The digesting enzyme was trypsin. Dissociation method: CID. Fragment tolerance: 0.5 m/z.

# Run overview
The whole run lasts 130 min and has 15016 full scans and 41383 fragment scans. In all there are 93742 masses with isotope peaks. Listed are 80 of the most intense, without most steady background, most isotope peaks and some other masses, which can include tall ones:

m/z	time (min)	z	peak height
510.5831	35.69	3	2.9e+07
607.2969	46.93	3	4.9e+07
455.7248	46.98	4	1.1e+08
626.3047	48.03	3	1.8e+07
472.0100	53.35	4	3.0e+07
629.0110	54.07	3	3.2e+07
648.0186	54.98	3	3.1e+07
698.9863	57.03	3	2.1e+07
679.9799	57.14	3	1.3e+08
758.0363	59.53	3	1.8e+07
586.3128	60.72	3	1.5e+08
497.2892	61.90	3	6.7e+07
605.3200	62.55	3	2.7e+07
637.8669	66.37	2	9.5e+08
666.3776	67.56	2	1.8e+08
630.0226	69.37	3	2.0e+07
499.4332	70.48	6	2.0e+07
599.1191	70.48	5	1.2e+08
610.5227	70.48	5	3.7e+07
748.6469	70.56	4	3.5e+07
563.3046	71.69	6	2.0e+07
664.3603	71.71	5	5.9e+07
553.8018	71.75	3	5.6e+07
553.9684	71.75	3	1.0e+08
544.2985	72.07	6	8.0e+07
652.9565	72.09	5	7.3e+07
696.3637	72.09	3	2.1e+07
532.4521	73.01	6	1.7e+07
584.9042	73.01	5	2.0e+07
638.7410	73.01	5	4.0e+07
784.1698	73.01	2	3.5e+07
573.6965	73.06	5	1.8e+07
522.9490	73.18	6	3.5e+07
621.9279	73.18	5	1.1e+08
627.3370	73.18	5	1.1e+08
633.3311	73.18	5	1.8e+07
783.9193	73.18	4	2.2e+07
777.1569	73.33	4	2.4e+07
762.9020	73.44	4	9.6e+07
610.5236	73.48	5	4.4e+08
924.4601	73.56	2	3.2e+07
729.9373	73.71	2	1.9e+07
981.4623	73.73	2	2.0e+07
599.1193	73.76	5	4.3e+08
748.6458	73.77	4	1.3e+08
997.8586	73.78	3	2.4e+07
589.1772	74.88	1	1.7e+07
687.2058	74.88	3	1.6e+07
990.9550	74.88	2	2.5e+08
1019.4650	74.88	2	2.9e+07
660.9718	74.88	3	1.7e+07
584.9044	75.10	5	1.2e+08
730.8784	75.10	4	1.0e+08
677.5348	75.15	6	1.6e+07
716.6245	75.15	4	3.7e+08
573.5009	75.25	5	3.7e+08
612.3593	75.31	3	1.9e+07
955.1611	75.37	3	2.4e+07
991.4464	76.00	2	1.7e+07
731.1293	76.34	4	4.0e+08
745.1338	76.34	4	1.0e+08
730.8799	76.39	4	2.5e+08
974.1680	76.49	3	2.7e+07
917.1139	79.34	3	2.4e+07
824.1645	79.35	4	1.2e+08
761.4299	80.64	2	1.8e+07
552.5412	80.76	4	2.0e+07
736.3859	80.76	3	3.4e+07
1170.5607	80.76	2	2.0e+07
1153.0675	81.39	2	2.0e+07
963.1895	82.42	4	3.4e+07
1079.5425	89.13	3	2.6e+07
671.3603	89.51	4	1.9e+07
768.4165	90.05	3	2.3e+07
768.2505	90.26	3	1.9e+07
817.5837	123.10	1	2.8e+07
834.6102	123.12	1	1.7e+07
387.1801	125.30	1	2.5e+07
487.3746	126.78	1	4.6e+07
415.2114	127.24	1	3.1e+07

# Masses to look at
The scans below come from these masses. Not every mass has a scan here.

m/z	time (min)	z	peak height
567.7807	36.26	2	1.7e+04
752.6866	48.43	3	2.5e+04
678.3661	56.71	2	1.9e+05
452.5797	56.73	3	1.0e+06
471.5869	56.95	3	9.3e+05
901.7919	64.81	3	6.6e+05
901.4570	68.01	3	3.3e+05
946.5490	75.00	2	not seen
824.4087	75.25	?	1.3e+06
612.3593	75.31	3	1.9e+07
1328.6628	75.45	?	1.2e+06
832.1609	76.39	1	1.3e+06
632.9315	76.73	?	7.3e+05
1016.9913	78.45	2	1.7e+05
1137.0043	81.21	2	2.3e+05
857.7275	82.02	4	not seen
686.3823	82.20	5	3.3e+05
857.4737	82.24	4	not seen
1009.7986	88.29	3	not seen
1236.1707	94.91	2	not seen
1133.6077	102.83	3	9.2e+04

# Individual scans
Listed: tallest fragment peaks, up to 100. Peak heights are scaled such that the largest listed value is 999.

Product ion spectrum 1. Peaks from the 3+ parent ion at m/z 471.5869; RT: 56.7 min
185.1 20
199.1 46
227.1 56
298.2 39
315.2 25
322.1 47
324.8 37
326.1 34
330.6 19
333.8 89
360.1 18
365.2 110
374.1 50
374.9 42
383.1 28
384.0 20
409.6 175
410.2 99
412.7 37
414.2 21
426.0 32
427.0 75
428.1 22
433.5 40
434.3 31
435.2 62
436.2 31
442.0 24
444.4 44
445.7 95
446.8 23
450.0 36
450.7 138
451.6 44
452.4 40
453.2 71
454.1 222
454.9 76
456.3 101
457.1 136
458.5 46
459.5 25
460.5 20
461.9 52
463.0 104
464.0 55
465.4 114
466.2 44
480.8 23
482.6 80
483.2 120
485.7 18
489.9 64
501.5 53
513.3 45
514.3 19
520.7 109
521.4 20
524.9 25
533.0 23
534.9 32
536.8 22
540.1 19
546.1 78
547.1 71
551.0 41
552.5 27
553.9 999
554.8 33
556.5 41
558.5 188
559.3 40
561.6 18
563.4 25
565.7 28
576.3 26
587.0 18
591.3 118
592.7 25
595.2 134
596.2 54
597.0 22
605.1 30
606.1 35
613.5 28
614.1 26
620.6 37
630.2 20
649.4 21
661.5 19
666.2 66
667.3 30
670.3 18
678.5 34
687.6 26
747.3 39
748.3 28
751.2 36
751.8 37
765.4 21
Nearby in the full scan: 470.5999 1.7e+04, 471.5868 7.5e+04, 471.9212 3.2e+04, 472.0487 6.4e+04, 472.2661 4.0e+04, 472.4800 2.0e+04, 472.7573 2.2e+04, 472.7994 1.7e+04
Top hit: [Carbamidomethyl]-GRYLTVAC[Carbamidomethyl]IFR, probability 0.30
Peak labels:
y2 322.1
y5^2 333.8
b6-18^2 365.2
b7^2 409.6
y3 435.2
y4 595.2
y4 iso1 596.2
y5 666.2
y5 iso1 667.3
b6 747.3
y6 765.4

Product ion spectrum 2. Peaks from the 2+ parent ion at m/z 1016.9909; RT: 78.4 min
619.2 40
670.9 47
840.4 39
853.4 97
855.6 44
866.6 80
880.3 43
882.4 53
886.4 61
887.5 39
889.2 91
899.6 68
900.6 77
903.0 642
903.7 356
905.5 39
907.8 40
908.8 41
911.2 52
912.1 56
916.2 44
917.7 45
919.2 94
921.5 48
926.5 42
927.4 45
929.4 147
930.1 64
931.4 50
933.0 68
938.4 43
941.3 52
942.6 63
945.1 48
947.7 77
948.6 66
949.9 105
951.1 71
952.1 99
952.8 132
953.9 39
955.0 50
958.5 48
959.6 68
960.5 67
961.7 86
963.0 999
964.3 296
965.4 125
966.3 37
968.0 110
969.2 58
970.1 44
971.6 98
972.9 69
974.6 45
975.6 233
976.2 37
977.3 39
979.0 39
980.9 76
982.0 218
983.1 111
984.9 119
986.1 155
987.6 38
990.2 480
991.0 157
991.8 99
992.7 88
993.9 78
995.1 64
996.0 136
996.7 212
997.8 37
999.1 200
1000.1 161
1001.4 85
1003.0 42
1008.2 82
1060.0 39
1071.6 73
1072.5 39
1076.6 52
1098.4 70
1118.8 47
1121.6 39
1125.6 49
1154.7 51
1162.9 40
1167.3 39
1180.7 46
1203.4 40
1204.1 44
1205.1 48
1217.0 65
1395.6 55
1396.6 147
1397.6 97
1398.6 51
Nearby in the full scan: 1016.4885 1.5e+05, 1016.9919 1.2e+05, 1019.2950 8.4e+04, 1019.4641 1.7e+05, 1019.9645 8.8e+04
Top hit: unassigned

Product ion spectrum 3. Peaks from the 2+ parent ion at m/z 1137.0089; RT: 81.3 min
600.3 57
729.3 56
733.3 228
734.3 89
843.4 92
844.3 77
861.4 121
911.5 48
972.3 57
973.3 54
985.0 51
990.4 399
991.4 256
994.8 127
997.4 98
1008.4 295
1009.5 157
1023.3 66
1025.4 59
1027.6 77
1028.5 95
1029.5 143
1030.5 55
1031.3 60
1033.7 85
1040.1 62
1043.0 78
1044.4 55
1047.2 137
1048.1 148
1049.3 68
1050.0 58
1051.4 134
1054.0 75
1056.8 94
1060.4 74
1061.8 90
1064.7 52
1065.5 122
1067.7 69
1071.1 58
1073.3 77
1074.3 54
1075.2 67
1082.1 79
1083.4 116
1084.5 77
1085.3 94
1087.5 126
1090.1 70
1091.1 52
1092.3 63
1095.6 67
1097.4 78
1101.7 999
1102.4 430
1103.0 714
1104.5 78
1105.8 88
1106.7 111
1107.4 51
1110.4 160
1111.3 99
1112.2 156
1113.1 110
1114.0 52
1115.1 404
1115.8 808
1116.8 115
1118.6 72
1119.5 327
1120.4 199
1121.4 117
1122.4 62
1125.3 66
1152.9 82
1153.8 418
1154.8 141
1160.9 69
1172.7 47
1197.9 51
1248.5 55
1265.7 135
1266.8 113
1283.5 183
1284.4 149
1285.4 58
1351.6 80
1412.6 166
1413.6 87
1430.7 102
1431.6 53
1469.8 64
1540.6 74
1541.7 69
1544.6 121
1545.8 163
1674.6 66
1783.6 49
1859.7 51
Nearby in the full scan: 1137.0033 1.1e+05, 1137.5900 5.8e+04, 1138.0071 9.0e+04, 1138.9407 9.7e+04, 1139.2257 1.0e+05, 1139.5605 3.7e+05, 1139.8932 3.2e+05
Top hit: [Carbamidomethyl]-DLQDAENFFQFQGDADDLK, probability 0.70 or D[Carbamidomethyl]LQDAENFFQFQGDADDLK, probability 0.15
The site of the modification is ambiguous.
Peak labels for the leading candidate:
b5 600.3
b6 729.3
y7 733.3
y7 iso1 734.3
b7 843.4
y8 861.4
b8 990.4
y9 1008.4
y9 iso1 1009.5
y10-17 or b9-18 1119.5
b10-17 1248.5
y11 1283.5
y11 iso1 1284.4
b11 1412.6
y12 1430.7
y12 iso1 1431.6
b12 1540.6
b12 iso1 1541.7
y13 1544.6
b15 1783.6
y16 1859.7

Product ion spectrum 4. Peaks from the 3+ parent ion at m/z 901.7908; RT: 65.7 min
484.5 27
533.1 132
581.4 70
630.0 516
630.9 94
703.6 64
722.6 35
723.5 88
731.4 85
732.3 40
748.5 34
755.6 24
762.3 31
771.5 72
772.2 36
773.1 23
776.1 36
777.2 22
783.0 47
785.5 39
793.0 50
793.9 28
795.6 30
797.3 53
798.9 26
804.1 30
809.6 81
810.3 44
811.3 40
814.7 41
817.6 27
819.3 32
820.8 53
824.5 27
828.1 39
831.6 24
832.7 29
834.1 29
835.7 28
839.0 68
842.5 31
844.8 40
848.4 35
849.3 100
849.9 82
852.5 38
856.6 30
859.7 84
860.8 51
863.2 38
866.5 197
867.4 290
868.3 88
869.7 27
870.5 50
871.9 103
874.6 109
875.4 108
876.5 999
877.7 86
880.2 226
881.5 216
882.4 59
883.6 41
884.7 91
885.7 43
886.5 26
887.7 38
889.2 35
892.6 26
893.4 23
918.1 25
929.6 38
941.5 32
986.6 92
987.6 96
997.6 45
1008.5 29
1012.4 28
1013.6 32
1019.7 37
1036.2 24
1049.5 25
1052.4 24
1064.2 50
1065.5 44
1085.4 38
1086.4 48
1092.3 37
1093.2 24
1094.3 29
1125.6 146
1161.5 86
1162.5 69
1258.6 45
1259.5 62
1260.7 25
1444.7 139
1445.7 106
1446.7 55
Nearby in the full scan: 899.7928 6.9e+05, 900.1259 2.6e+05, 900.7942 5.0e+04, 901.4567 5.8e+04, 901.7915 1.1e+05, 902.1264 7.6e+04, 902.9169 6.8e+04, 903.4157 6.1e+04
Top hit: VREAFQPQEPDFPPPPPDLEQLR with an M+1 precursor, probability 0.80
Peak labels:
y9^2 533.1
y11^2 630.0
b6 731.4
b6 iso1 732.3
y14^2 809.6
b15-18^2 859.7
y7 870.5
y17^2 986.6
b9 1085.4
y10 1161.5
y10 iso1 1162.5
y11 1258.6
b12 1444.7
b12 iso1 1445.7

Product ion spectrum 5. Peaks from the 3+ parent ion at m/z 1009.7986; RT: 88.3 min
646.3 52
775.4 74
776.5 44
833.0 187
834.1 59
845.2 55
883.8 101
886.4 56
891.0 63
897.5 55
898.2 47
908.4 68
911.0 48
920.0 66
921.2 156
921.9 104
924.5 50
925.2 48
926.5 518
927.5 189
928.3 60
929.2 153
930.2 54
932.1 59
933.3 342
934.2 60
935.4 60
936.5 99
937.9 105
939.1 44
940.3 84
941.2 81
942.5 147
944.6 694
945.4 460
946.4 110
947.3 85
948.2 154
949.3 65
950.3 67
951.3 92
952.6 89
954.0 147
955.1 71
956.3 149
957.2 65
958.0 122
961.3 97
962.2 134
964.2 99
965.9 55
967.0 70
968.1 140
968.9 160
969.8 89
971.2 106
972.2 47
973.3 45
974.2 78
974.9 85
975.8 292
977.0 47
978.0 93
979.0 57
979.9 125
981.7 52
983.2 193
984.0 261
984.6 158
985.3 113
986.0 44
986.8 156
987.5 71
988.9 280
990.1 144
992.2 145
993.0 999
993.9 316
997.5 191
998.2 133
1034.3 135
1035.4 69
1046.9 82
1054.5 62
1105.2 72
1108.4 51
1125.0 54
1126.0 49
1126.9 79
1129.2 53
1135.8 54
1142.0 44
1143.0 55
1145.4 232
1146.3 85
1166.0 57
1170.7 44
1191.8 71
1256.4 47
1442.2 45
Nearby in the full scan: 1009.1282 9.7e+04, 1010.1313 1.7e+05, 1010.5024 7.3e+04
Top hit: no peptide assigned

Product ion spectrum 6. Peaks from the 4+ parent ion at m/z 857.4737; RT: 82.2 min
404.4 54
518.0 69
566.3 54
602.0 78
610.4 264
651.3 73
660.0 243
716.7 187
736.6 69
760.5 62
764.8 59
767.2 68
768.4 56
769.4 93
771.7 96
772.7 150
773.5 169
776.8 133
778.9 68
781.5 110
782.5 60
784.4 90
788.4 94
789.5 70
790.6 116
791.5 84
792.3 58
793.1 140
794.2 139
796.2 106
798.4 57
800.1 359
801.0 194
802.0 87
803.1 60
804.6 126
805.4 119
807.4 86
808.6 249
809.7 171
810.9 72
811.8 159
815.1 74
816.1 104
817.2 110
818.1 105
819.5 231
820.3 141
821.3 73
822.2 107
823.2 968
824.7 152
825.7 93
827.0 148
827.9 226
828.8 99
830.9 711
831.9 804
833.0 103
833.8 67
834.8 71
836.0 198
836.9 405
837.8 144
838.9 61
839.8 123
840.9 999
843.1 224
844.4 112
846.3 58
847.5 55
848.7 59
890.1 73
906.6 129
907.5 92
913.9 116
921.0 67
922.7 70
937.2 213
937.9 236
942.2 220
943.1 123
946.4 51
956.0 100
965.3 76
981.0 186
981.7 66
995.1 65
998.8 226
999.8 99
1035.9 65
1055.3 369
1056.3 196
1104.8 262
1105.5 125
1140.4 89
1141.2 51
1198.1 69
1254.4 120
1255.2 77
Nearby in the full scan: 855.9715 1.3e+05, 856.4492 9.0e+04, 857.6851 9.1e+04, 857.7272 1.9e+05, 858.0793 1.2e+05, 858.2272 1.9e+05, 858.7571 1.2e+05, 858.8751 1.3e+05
Top hit: IRAHGGTNINNAVLLAVELLDRSNQAELLPSK, probability 0.99
Peak labels:
b8^2 404.4
b12^2 610.4
b8 807.4
b16^2 808.6
y23^3 836.9
y16^2 906.6
b18^2 922.7
y17^2 942.2
y18^2 998.8
y19^2 1055.3
y20^2 1104.8
y21^2 1140.4
y23^2 1254.4

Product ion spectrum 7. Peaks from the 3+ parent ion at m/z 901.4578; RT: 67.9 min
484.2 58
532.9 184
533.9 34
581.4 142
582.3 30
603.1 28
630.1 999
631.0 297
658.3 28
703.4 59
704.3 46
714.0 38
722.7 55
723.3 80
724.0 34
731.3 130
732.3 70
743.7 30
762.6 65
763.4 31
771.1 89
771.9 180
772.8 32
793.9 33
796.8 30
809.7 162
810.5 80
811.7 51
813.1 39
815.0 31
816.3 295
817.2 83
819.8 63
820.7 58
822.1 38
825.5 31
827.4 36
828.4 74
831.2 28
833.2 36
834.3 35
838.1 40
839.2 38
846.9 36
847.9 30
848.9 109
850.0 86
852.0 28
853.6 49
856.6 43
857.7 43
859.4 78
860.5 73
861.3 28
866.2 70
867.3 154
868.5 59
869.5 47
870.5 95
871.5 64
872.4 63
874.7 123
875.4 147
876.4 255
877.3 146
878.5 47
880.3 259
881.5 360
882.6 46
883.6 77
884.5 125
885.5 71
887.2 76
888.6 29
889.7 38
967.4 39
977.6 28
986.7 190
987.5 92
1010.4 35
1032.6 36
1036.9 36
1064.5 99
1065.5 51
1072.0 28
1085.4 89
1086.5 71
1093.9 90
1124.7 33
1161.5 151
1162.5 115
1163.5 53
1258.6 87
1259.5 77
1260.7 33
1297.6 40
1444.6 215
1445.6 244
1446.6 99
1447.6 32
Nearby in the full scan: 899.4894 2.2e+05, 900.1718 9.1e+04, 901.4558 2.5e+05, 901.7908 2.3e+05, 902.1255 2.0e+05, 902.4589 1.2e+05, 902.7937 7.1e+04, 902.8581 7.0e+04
Top hit: VREAFQPQEPDFPPPPPDLEQLR, probability 0.99
Peak labels:
y9^2 532.9
y10^2 581.4
y11^2 630.1
y5 658.3
b6 731.3
b6 iso1 732.3
y14^2 809.7
b7 828.4
y7 870.5
y7 iso1 871.5
y8 967.4
y17^2 986.7
y9 1064.5
y9 iso1 1065.5
b9 1085.4
b9 iso1 1086.5
y10 1161.5
y10 iso1 1162.5
y11 1258.6
y11 iso1 1259.5
b11 1297.6
b12 1444.6

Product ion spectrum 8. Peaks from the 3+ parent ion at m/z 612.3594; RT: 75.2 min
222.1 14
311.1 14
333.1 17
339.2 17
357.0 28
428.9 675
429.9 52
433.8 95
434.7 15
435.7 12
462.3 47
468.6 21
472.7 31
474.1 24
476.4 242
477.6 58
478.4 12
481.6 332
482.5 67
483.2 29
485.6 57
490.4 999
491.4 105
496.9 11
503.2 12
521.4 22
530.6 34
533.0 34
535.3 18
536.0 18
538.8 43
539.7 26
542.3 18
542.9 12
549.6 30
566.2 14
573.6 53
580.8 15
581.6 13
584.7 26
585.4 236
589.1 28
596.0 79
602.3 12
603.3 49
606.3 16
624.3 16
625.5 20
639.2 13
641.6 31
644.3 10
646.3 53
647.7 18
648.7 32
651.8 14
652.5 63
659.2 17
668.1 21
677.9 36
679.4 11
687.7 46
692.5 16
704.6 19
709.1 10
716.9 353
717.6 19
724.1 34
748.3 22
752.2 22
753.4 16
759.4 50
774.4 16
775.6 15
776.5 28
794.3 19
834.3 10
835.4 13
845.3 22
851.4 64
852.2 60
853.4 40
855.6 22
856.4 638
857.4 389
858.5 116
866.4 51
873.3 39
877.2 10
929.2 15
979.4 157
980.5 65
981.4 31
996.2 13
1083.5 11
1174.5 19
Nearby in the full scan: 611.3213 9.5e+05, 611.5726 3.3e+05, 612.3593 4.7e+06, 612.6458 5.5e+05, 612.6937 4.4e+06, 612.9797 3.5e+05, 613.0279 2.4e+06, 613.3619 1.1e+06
Top hit: KEGGLGPLNIPLLADVTK, probability 0.99
Peak labels:
y8^2 428.9
b9^2 433.8
y4 462.3
y9-18^2 476.4
b10^2 490.4
b11^2 538.8
y6 646.3
y7 759.4
y8 856.4
y8 iso1 857.4
b9 866.4
b10 979.4
b10 iso1 980.5

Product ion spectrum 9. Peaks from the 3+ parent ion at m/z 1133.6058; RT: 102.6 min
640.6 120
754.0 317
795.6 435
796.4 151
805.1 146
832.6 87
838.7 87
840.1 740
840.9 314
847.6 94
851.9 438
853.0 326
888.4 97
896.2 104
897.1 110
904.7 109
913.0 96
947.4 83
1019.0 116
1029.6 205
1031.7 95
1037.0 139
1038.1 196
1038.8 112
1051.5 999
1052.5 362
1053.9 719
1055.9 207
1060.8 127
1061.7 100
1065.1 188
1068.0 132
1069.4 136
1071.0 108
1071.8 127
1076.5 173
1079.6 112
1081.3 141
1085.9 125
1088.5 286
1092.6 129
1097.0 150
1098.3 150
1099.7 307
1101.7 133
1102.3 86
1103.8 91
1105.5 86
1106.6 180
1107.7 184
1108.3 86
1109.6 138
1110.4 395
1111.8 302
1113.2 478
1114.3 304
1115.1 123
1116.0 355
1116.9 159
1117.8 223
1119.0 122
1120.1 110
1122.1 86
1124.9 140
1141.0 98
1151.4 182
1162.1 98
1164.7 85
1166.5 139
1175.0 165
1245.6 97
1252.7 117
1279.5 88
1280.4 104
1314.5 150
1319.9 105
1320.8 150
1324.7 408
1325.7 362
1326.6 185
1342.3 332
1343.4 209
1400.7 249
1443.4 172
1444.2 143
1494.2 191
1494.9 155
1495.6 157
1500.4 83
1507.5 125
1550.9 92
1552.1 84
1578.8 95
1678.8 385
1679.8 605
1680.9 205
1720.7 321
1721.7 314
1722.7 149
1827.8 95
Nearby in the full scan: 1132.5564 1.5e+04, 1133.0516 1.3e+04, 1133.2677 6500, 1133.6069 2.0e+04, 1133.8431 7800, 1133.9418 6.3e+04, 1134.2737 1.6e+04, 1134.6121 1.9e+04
Top hit: [Carbamidomethyl]-HLEGISDEDIINITLPTGVPILLELDENLR, probability 0.35
Peak labels:
b13^2 754.0
y15^2 840.1
b15-18^2 851.9
y7 888.4
b19^2 1038.1
y19^2 1060.8
b10 1166.5
b11 1279.5
b24^2 1320.8
y11 1324.7
y11 iso1 1325.7
y15 1678.8
b15 1720.7
b15 iso1 1721.7

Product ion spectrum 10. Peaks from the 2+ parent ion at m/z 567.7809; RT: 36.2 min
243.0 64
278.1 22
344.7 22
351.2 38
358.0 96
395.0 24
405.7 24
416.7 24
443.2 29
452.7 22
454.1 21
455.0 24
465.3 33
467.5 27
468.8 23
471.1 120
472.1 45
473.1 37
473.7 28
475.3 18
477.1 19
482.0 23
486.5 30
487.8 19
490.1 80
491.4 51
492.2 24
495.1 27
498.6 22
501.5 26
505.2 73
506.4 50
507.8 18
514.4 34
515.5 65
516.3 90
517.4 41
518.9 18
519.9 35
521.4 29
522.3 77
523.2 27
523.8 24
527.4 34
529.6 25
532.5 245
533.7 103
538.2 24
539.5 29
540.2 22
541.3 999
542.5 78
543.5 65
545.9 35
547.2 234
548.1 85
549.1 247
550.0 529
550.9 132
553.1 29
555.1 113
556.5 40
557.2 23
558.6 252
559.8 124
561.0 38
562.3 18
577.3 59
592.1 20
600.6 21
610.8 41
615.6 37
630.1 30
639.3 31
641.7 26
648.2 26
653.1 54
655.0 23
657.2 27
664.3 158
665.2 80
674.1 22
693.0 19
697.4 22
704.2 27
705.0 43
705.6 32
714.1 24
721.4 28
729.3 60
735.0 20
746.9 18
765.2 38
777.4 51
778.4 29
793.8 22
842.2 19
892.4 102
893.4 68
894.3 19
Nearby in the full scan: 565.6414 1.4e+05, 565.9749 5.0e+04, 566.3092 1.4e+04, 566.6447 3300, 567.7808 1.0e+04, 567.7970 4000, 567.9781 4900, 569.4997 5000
Top hit: [Carbamidomethyl]-GQDLSSPAFR, probability 0.60
Peak labels:
b2 243.0
b3 358.0
a4 443.2
b4-17 454.1
b4 471.1
y4 490.1
b5-18 540.2
precursor-18^2 558.6
y5 577.3
y6 664.3
y6 iso1 665.2
y7 777.4
y7 iso1 778.4
y8 892.4
y8 iso1 893.4

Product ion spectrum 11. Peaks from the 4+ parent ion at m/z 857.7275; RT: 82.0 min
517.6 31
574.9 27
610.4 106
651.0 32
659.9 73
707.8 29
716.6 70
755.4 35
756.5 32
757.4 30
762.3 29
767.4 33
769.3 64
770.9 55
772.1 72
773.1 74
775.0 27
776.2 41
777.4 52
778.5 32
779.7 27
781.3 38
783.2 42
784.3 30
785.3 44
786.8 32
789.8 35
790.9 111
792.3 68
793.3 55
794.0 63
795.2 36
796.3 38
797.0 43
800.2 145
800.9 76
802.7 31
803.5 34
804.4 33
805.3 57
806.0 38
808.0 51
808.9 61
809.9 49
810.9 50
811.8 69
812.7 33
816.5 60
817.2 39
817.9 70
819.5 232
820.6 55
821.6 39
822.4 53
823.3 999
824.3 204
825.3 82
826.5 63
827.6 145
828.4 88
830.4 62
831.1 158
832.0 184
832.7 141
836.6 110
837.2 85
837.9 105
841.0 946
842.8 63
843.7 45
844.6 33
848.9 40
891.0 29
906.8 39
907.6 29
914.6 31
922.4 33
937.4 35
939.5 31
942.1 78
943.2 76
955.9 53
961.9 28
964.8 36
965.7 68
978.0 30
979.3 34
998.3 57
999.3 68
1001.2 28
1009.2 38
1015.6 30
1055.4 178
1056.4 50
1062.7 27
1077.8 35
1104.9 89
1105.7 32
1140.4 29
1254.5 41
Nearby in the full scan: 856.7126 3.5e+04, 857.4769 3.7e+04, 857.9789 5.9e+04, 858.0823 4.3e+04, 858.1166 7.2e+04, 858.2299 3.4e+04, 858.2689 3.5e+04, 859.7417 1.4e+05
Top hit: IRAHGGTNINNAVLLAVELLDRSNQAELLPSK with an M+1 precursor, probability 0.90
Peak labels:
b12^2 610.4
y23^3 836.6
y19^2 1055.4
y20^2 1104.9

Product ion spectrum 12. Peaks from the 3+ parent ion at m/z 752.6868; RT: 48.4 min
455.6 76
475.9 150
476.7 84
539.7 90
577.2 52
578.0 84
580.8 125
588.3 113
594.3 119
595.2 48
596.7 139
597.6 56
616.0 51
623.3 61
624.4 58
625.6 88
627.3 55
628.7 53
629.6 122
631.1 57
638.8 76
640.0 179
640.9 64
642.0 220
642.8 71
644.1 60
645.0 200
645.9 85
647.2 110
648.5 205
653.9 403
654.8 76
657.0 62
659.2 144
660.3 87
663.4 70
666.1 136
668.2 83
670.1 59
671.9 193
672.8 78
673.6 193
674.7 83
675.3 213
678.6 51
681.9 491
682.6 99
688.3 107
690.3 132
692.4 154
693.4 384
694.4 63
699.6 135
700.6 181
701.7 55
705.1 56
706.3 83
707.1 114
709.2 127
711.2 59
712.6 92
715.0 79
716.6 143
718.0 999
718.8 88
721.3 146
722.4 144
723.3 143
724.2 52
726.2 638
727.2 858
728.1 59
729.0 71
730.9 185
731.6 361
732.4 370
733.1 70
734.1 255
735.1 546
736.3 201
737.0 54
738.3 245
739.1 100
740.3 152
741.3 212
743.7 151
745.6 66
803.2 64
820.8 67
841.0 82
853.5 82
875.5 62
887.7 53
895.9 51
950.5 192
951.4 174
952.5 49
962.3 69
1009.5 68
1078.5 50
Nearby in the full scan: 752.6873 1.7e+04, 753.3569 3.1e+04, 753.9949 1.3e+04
Top hit: FEAC[Carbamidomethyl]HH[Carbamidomethyl]AVSPLPYLQNC[Carbamidomethyl]R, probability 0.30 or [Carbamidomethyl]-FEAC[Carbamidomethyl]HHAVSPLPYLQNC[Carbamidomethyl]R, probability 0.15 or FEAC[Carbamidomethyl]H[Carbamidomethyl]HAVSPLPYLQNC[Carbamidomethyl]R, probability 0.05
The site of the modification is ambiguous.
Peak labels for the leading candidate:
y4 577.2
y9^2 580.8
b11^2 653.9
y5 690.3
b12-18^2 693.4
y6 853.5
y7 950.5
b8 1009.5

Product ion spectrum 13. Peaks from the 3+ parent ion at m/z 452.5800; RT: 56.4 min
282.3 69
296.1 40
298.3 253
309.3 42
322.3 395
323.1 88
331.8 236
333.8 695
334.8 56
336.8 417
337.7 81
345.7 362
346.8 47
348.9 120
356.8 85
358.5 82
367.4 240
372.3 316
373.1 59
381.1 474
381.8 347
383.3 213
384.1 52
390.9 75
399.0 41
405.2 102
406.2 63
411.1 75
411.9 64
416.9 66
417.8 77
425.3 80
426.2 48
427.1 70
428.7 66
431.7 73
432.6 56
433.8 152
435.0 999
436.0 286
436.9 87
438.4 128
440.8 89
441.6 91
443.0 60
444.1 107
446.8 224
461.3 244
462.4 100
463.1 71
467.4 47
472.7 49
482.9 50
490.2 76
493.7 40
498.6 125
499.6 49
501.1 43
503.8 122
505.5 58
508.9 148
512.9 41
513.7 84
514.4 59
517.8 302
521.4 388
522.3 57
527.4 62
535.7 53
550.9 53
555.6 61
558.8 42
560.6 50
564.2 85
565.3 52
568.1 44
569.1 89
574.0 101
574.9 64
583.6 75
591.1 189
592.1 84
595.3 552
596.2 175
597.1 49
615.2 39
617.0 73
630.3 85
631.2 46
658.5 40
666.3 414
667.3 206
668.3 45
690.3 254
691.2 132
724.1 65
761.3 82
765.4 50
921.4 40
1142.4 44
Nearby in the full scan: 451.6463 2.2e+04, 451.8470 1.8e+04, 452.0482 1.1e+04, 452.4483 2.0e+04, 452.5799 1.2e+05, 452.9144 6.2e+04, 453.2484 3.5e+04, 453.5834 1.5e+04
Top hit: GRYLTVAC[Carbamidomethyl]IFR, probability 0.99
Peak labels:
b5^2 296.1
y4^2 298.3
y2 322.3
y5^2 333.8
b6-18^2 336.8
b6^2 345.7
b7-18^2 372.3
b7^2 381.1
y6^2 383.3
y7^2 or y10^3 433.8
y3 435.0
y3 iso1 436.0
precursor-18^3 446.8
b8^2 461.3
b9-18^2 508.9
b9^2 517.8
b5 or b10^2 591.1
y4 595.3
y4 iso1 596.2
y5 666.3
y5 iso1 667.3
b6 690.3
b6 iso1 691.2
b7 761.3
y6 765.4
b8 921.4

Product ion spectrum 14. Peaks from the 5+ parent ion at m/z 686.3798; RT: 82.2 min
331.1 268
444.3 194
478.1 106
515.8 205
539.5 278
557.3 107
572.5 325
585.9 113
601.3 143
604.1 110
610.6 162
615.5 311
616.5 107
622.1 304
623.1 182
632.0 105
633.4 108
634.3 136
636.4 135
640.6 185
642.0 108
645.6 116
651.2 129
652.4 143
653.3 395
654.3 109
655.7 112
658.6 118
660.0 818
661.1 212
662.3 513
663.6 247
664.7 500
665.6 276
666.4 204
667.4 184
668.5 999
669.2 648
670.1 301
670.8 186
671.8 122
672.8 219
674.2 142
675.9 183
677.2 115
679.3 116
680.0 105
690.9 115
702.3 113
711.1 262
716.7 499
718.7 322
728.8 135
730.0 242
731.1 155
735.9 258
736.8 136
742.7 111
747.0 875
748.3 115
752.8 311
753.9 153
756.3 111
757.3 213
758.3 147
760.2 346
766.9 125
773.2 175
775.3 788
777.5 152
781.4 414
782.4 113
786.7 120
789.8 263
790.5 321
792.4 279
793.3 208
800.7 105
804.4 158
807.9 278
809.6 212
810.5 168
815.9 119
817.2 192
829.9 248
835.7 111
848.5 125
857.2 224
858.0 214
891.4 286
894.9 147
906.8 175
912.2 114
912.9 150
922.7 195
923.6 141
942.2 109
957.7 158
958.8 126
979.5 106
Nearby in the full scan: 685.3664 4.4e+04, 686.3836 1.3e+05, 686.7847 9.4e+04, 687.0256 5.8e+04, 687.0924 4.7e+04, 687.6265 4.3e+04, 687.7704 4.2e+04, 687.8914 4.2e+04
Top hit: IRAHGGTN[Deamidated]INNAVLLAVELLDRSNQAELLPSK, probability 0.25 or IRAHGGTNINN[Deamidated]AVLLAVELLDRSNQAELLPSK, probability 0.25 or IRAHGGTNIN[Deamidated]NAVLLAVELLDRSNQAELLPSK, probability 0.25 or IRAHGGTNINNAVLLAVELLDRSNQAELLPSK with an M+1 precursor, probability 0.05
Peak labels for the leading candidate:
y3 331.1
y4 444.3
b4 478.1
y5 557.3
y11^2 622.1
y7 757.3
y17^2 942.2

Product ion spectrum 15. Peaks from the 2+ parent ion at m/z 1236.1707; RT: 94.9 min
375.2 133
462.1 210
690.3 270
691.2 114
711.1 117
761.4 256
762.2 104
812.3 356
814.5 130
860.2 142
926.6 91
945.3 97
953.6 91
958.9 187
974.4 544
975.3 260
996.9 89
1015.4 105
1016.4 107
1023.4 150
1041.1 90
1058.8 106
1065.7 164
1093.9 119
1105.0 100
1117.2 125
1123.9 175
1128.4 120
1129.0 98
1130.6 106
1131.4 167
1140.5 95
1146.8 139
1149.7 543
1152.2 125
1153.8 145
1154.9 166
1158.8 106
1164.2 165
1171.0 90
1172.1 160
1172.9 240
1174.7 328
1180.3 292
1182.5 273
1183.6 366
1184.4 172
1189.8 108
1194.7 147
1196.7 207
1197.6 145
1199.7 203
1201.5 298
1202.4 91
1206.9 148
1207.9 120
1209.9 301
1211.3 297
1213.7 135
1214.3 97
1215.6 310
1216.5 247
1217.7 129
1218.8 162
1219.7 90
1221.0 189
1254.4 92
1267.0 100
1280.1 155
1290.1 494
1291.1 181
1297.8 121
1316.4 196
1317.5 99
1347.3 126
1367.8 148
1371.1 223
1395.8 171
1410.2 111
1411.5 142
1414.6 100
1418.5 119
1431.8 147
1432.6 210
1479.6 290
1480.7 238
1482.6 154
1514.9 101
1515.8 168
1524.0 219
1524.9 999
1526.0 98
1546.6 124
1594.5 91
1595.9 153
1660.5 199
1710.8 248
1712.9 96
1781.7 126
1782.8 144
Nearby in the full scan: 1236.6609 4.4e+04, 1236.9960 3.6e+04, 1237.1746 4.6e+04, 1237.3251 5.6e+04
Top hit: [Carbamidomethyl]-IISLSQLLQEDSLNVADLSSLR, probability 0.75
Peak labels:
y3 375.2
y4 462.1
y6 690.3
y6 iso1 691.2
y7 761.4
y7 iso1 762.2
b7 812.3
y8 860.2
y9 974.4
y9 iso1 975.3
y11 1174.7
b10 1182.5
y13 1418.5
b13-18 1479.6
y14 1546.6
b15 1710.8
b16 1781.7
b16 iso1 1782.8

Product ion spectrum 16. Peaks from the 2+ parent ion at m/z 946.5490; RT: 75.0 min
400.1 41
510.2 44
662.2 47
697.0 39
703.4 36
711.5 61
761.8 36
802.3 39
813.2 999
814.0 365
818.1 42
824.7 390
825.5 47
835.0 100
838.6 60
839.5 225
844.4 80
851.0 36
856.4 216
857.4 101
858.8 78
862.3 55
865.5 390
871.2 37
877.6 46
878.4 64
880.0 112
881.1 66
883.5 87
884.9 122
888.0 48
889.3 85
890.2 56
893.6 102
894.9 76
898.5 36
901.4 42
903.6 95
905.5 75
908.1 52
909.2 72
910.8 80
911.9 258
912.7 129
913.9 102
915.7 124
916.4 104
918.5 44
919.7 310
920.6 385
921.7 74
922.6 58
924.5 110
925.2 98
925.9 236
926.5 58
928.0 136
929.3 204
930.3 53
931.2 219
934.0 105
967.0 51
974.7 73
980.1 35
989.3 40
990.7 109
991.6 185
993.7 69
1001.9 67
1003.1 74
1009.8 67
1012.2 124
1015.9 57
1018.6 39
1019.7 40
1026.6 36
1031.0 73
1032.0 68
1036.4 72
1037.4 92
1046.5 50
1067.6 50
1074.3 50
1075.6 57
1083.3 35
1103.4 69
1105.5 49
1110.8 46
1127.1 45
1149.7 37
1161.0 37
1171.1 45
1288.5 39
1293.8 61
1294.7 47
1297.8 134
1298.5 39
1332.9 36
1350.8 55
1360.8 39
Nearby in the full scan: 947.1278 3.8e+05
Top hit: no reliable match

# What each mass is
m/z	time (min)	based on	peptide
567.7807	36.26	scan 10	[Carbamidomethyl]-GQDLSSPAFR (uncertain)
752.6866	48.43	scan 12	FEAC[Carbamidomethyl]HH[Carbamidomethyl]AVSPLPYLQNC[Carbamidomethyl]R (only a guess)
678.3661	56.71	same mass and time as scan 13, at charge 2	GRYLTVAC[Carbamidomethyl]IFR
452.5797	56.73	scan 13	GRYLTVAC[Carbamidomethyl]IFR
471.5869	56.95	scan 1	[Carbamidomethyl]-GRYLTVAC[Carbamidomethyl]IFR (only a guess)
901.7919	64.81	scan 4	VREAFQPQEPDFPPPPPDLEQLR with an M+1 precursor (uncertain)
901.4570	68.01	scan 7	VREAFQPQEPDFPPPPPDLEQLR
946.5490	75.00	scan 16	unassigned
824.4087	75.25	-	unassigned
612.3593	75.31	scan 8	KEGGLGPLNIPLLADVTK
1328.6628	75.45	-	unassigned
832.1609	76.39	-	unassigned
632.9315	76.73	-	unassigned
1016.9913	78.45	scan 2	unassigned
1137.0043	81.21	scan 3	[Carbamidomethyl]-DLQDAENFFQFQGDADDLK (uncertain)
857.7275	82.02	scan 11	IRAHGGTNINNAVLLAVELLDRSNQAELLPSK with an M+1 precursor
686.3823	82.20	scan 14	IRAHGGTN[Deamidated]INNAVLLAVELLDRSNQAELLPSK (modification uncertain)
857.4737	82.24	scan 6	IRAHGGTNINNAVLLAVELLDRSNQAELLPSK
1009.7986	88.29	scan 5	unassigned
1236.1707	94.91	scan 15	[Carbamidomethyl]-IISLSQLLQEDSLNVADLSSLR (uncertain)
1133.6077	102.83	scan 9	[Carbamidomethyl]-HLEGISDEDIINITLPTGVPILLELDENLR (only a guess)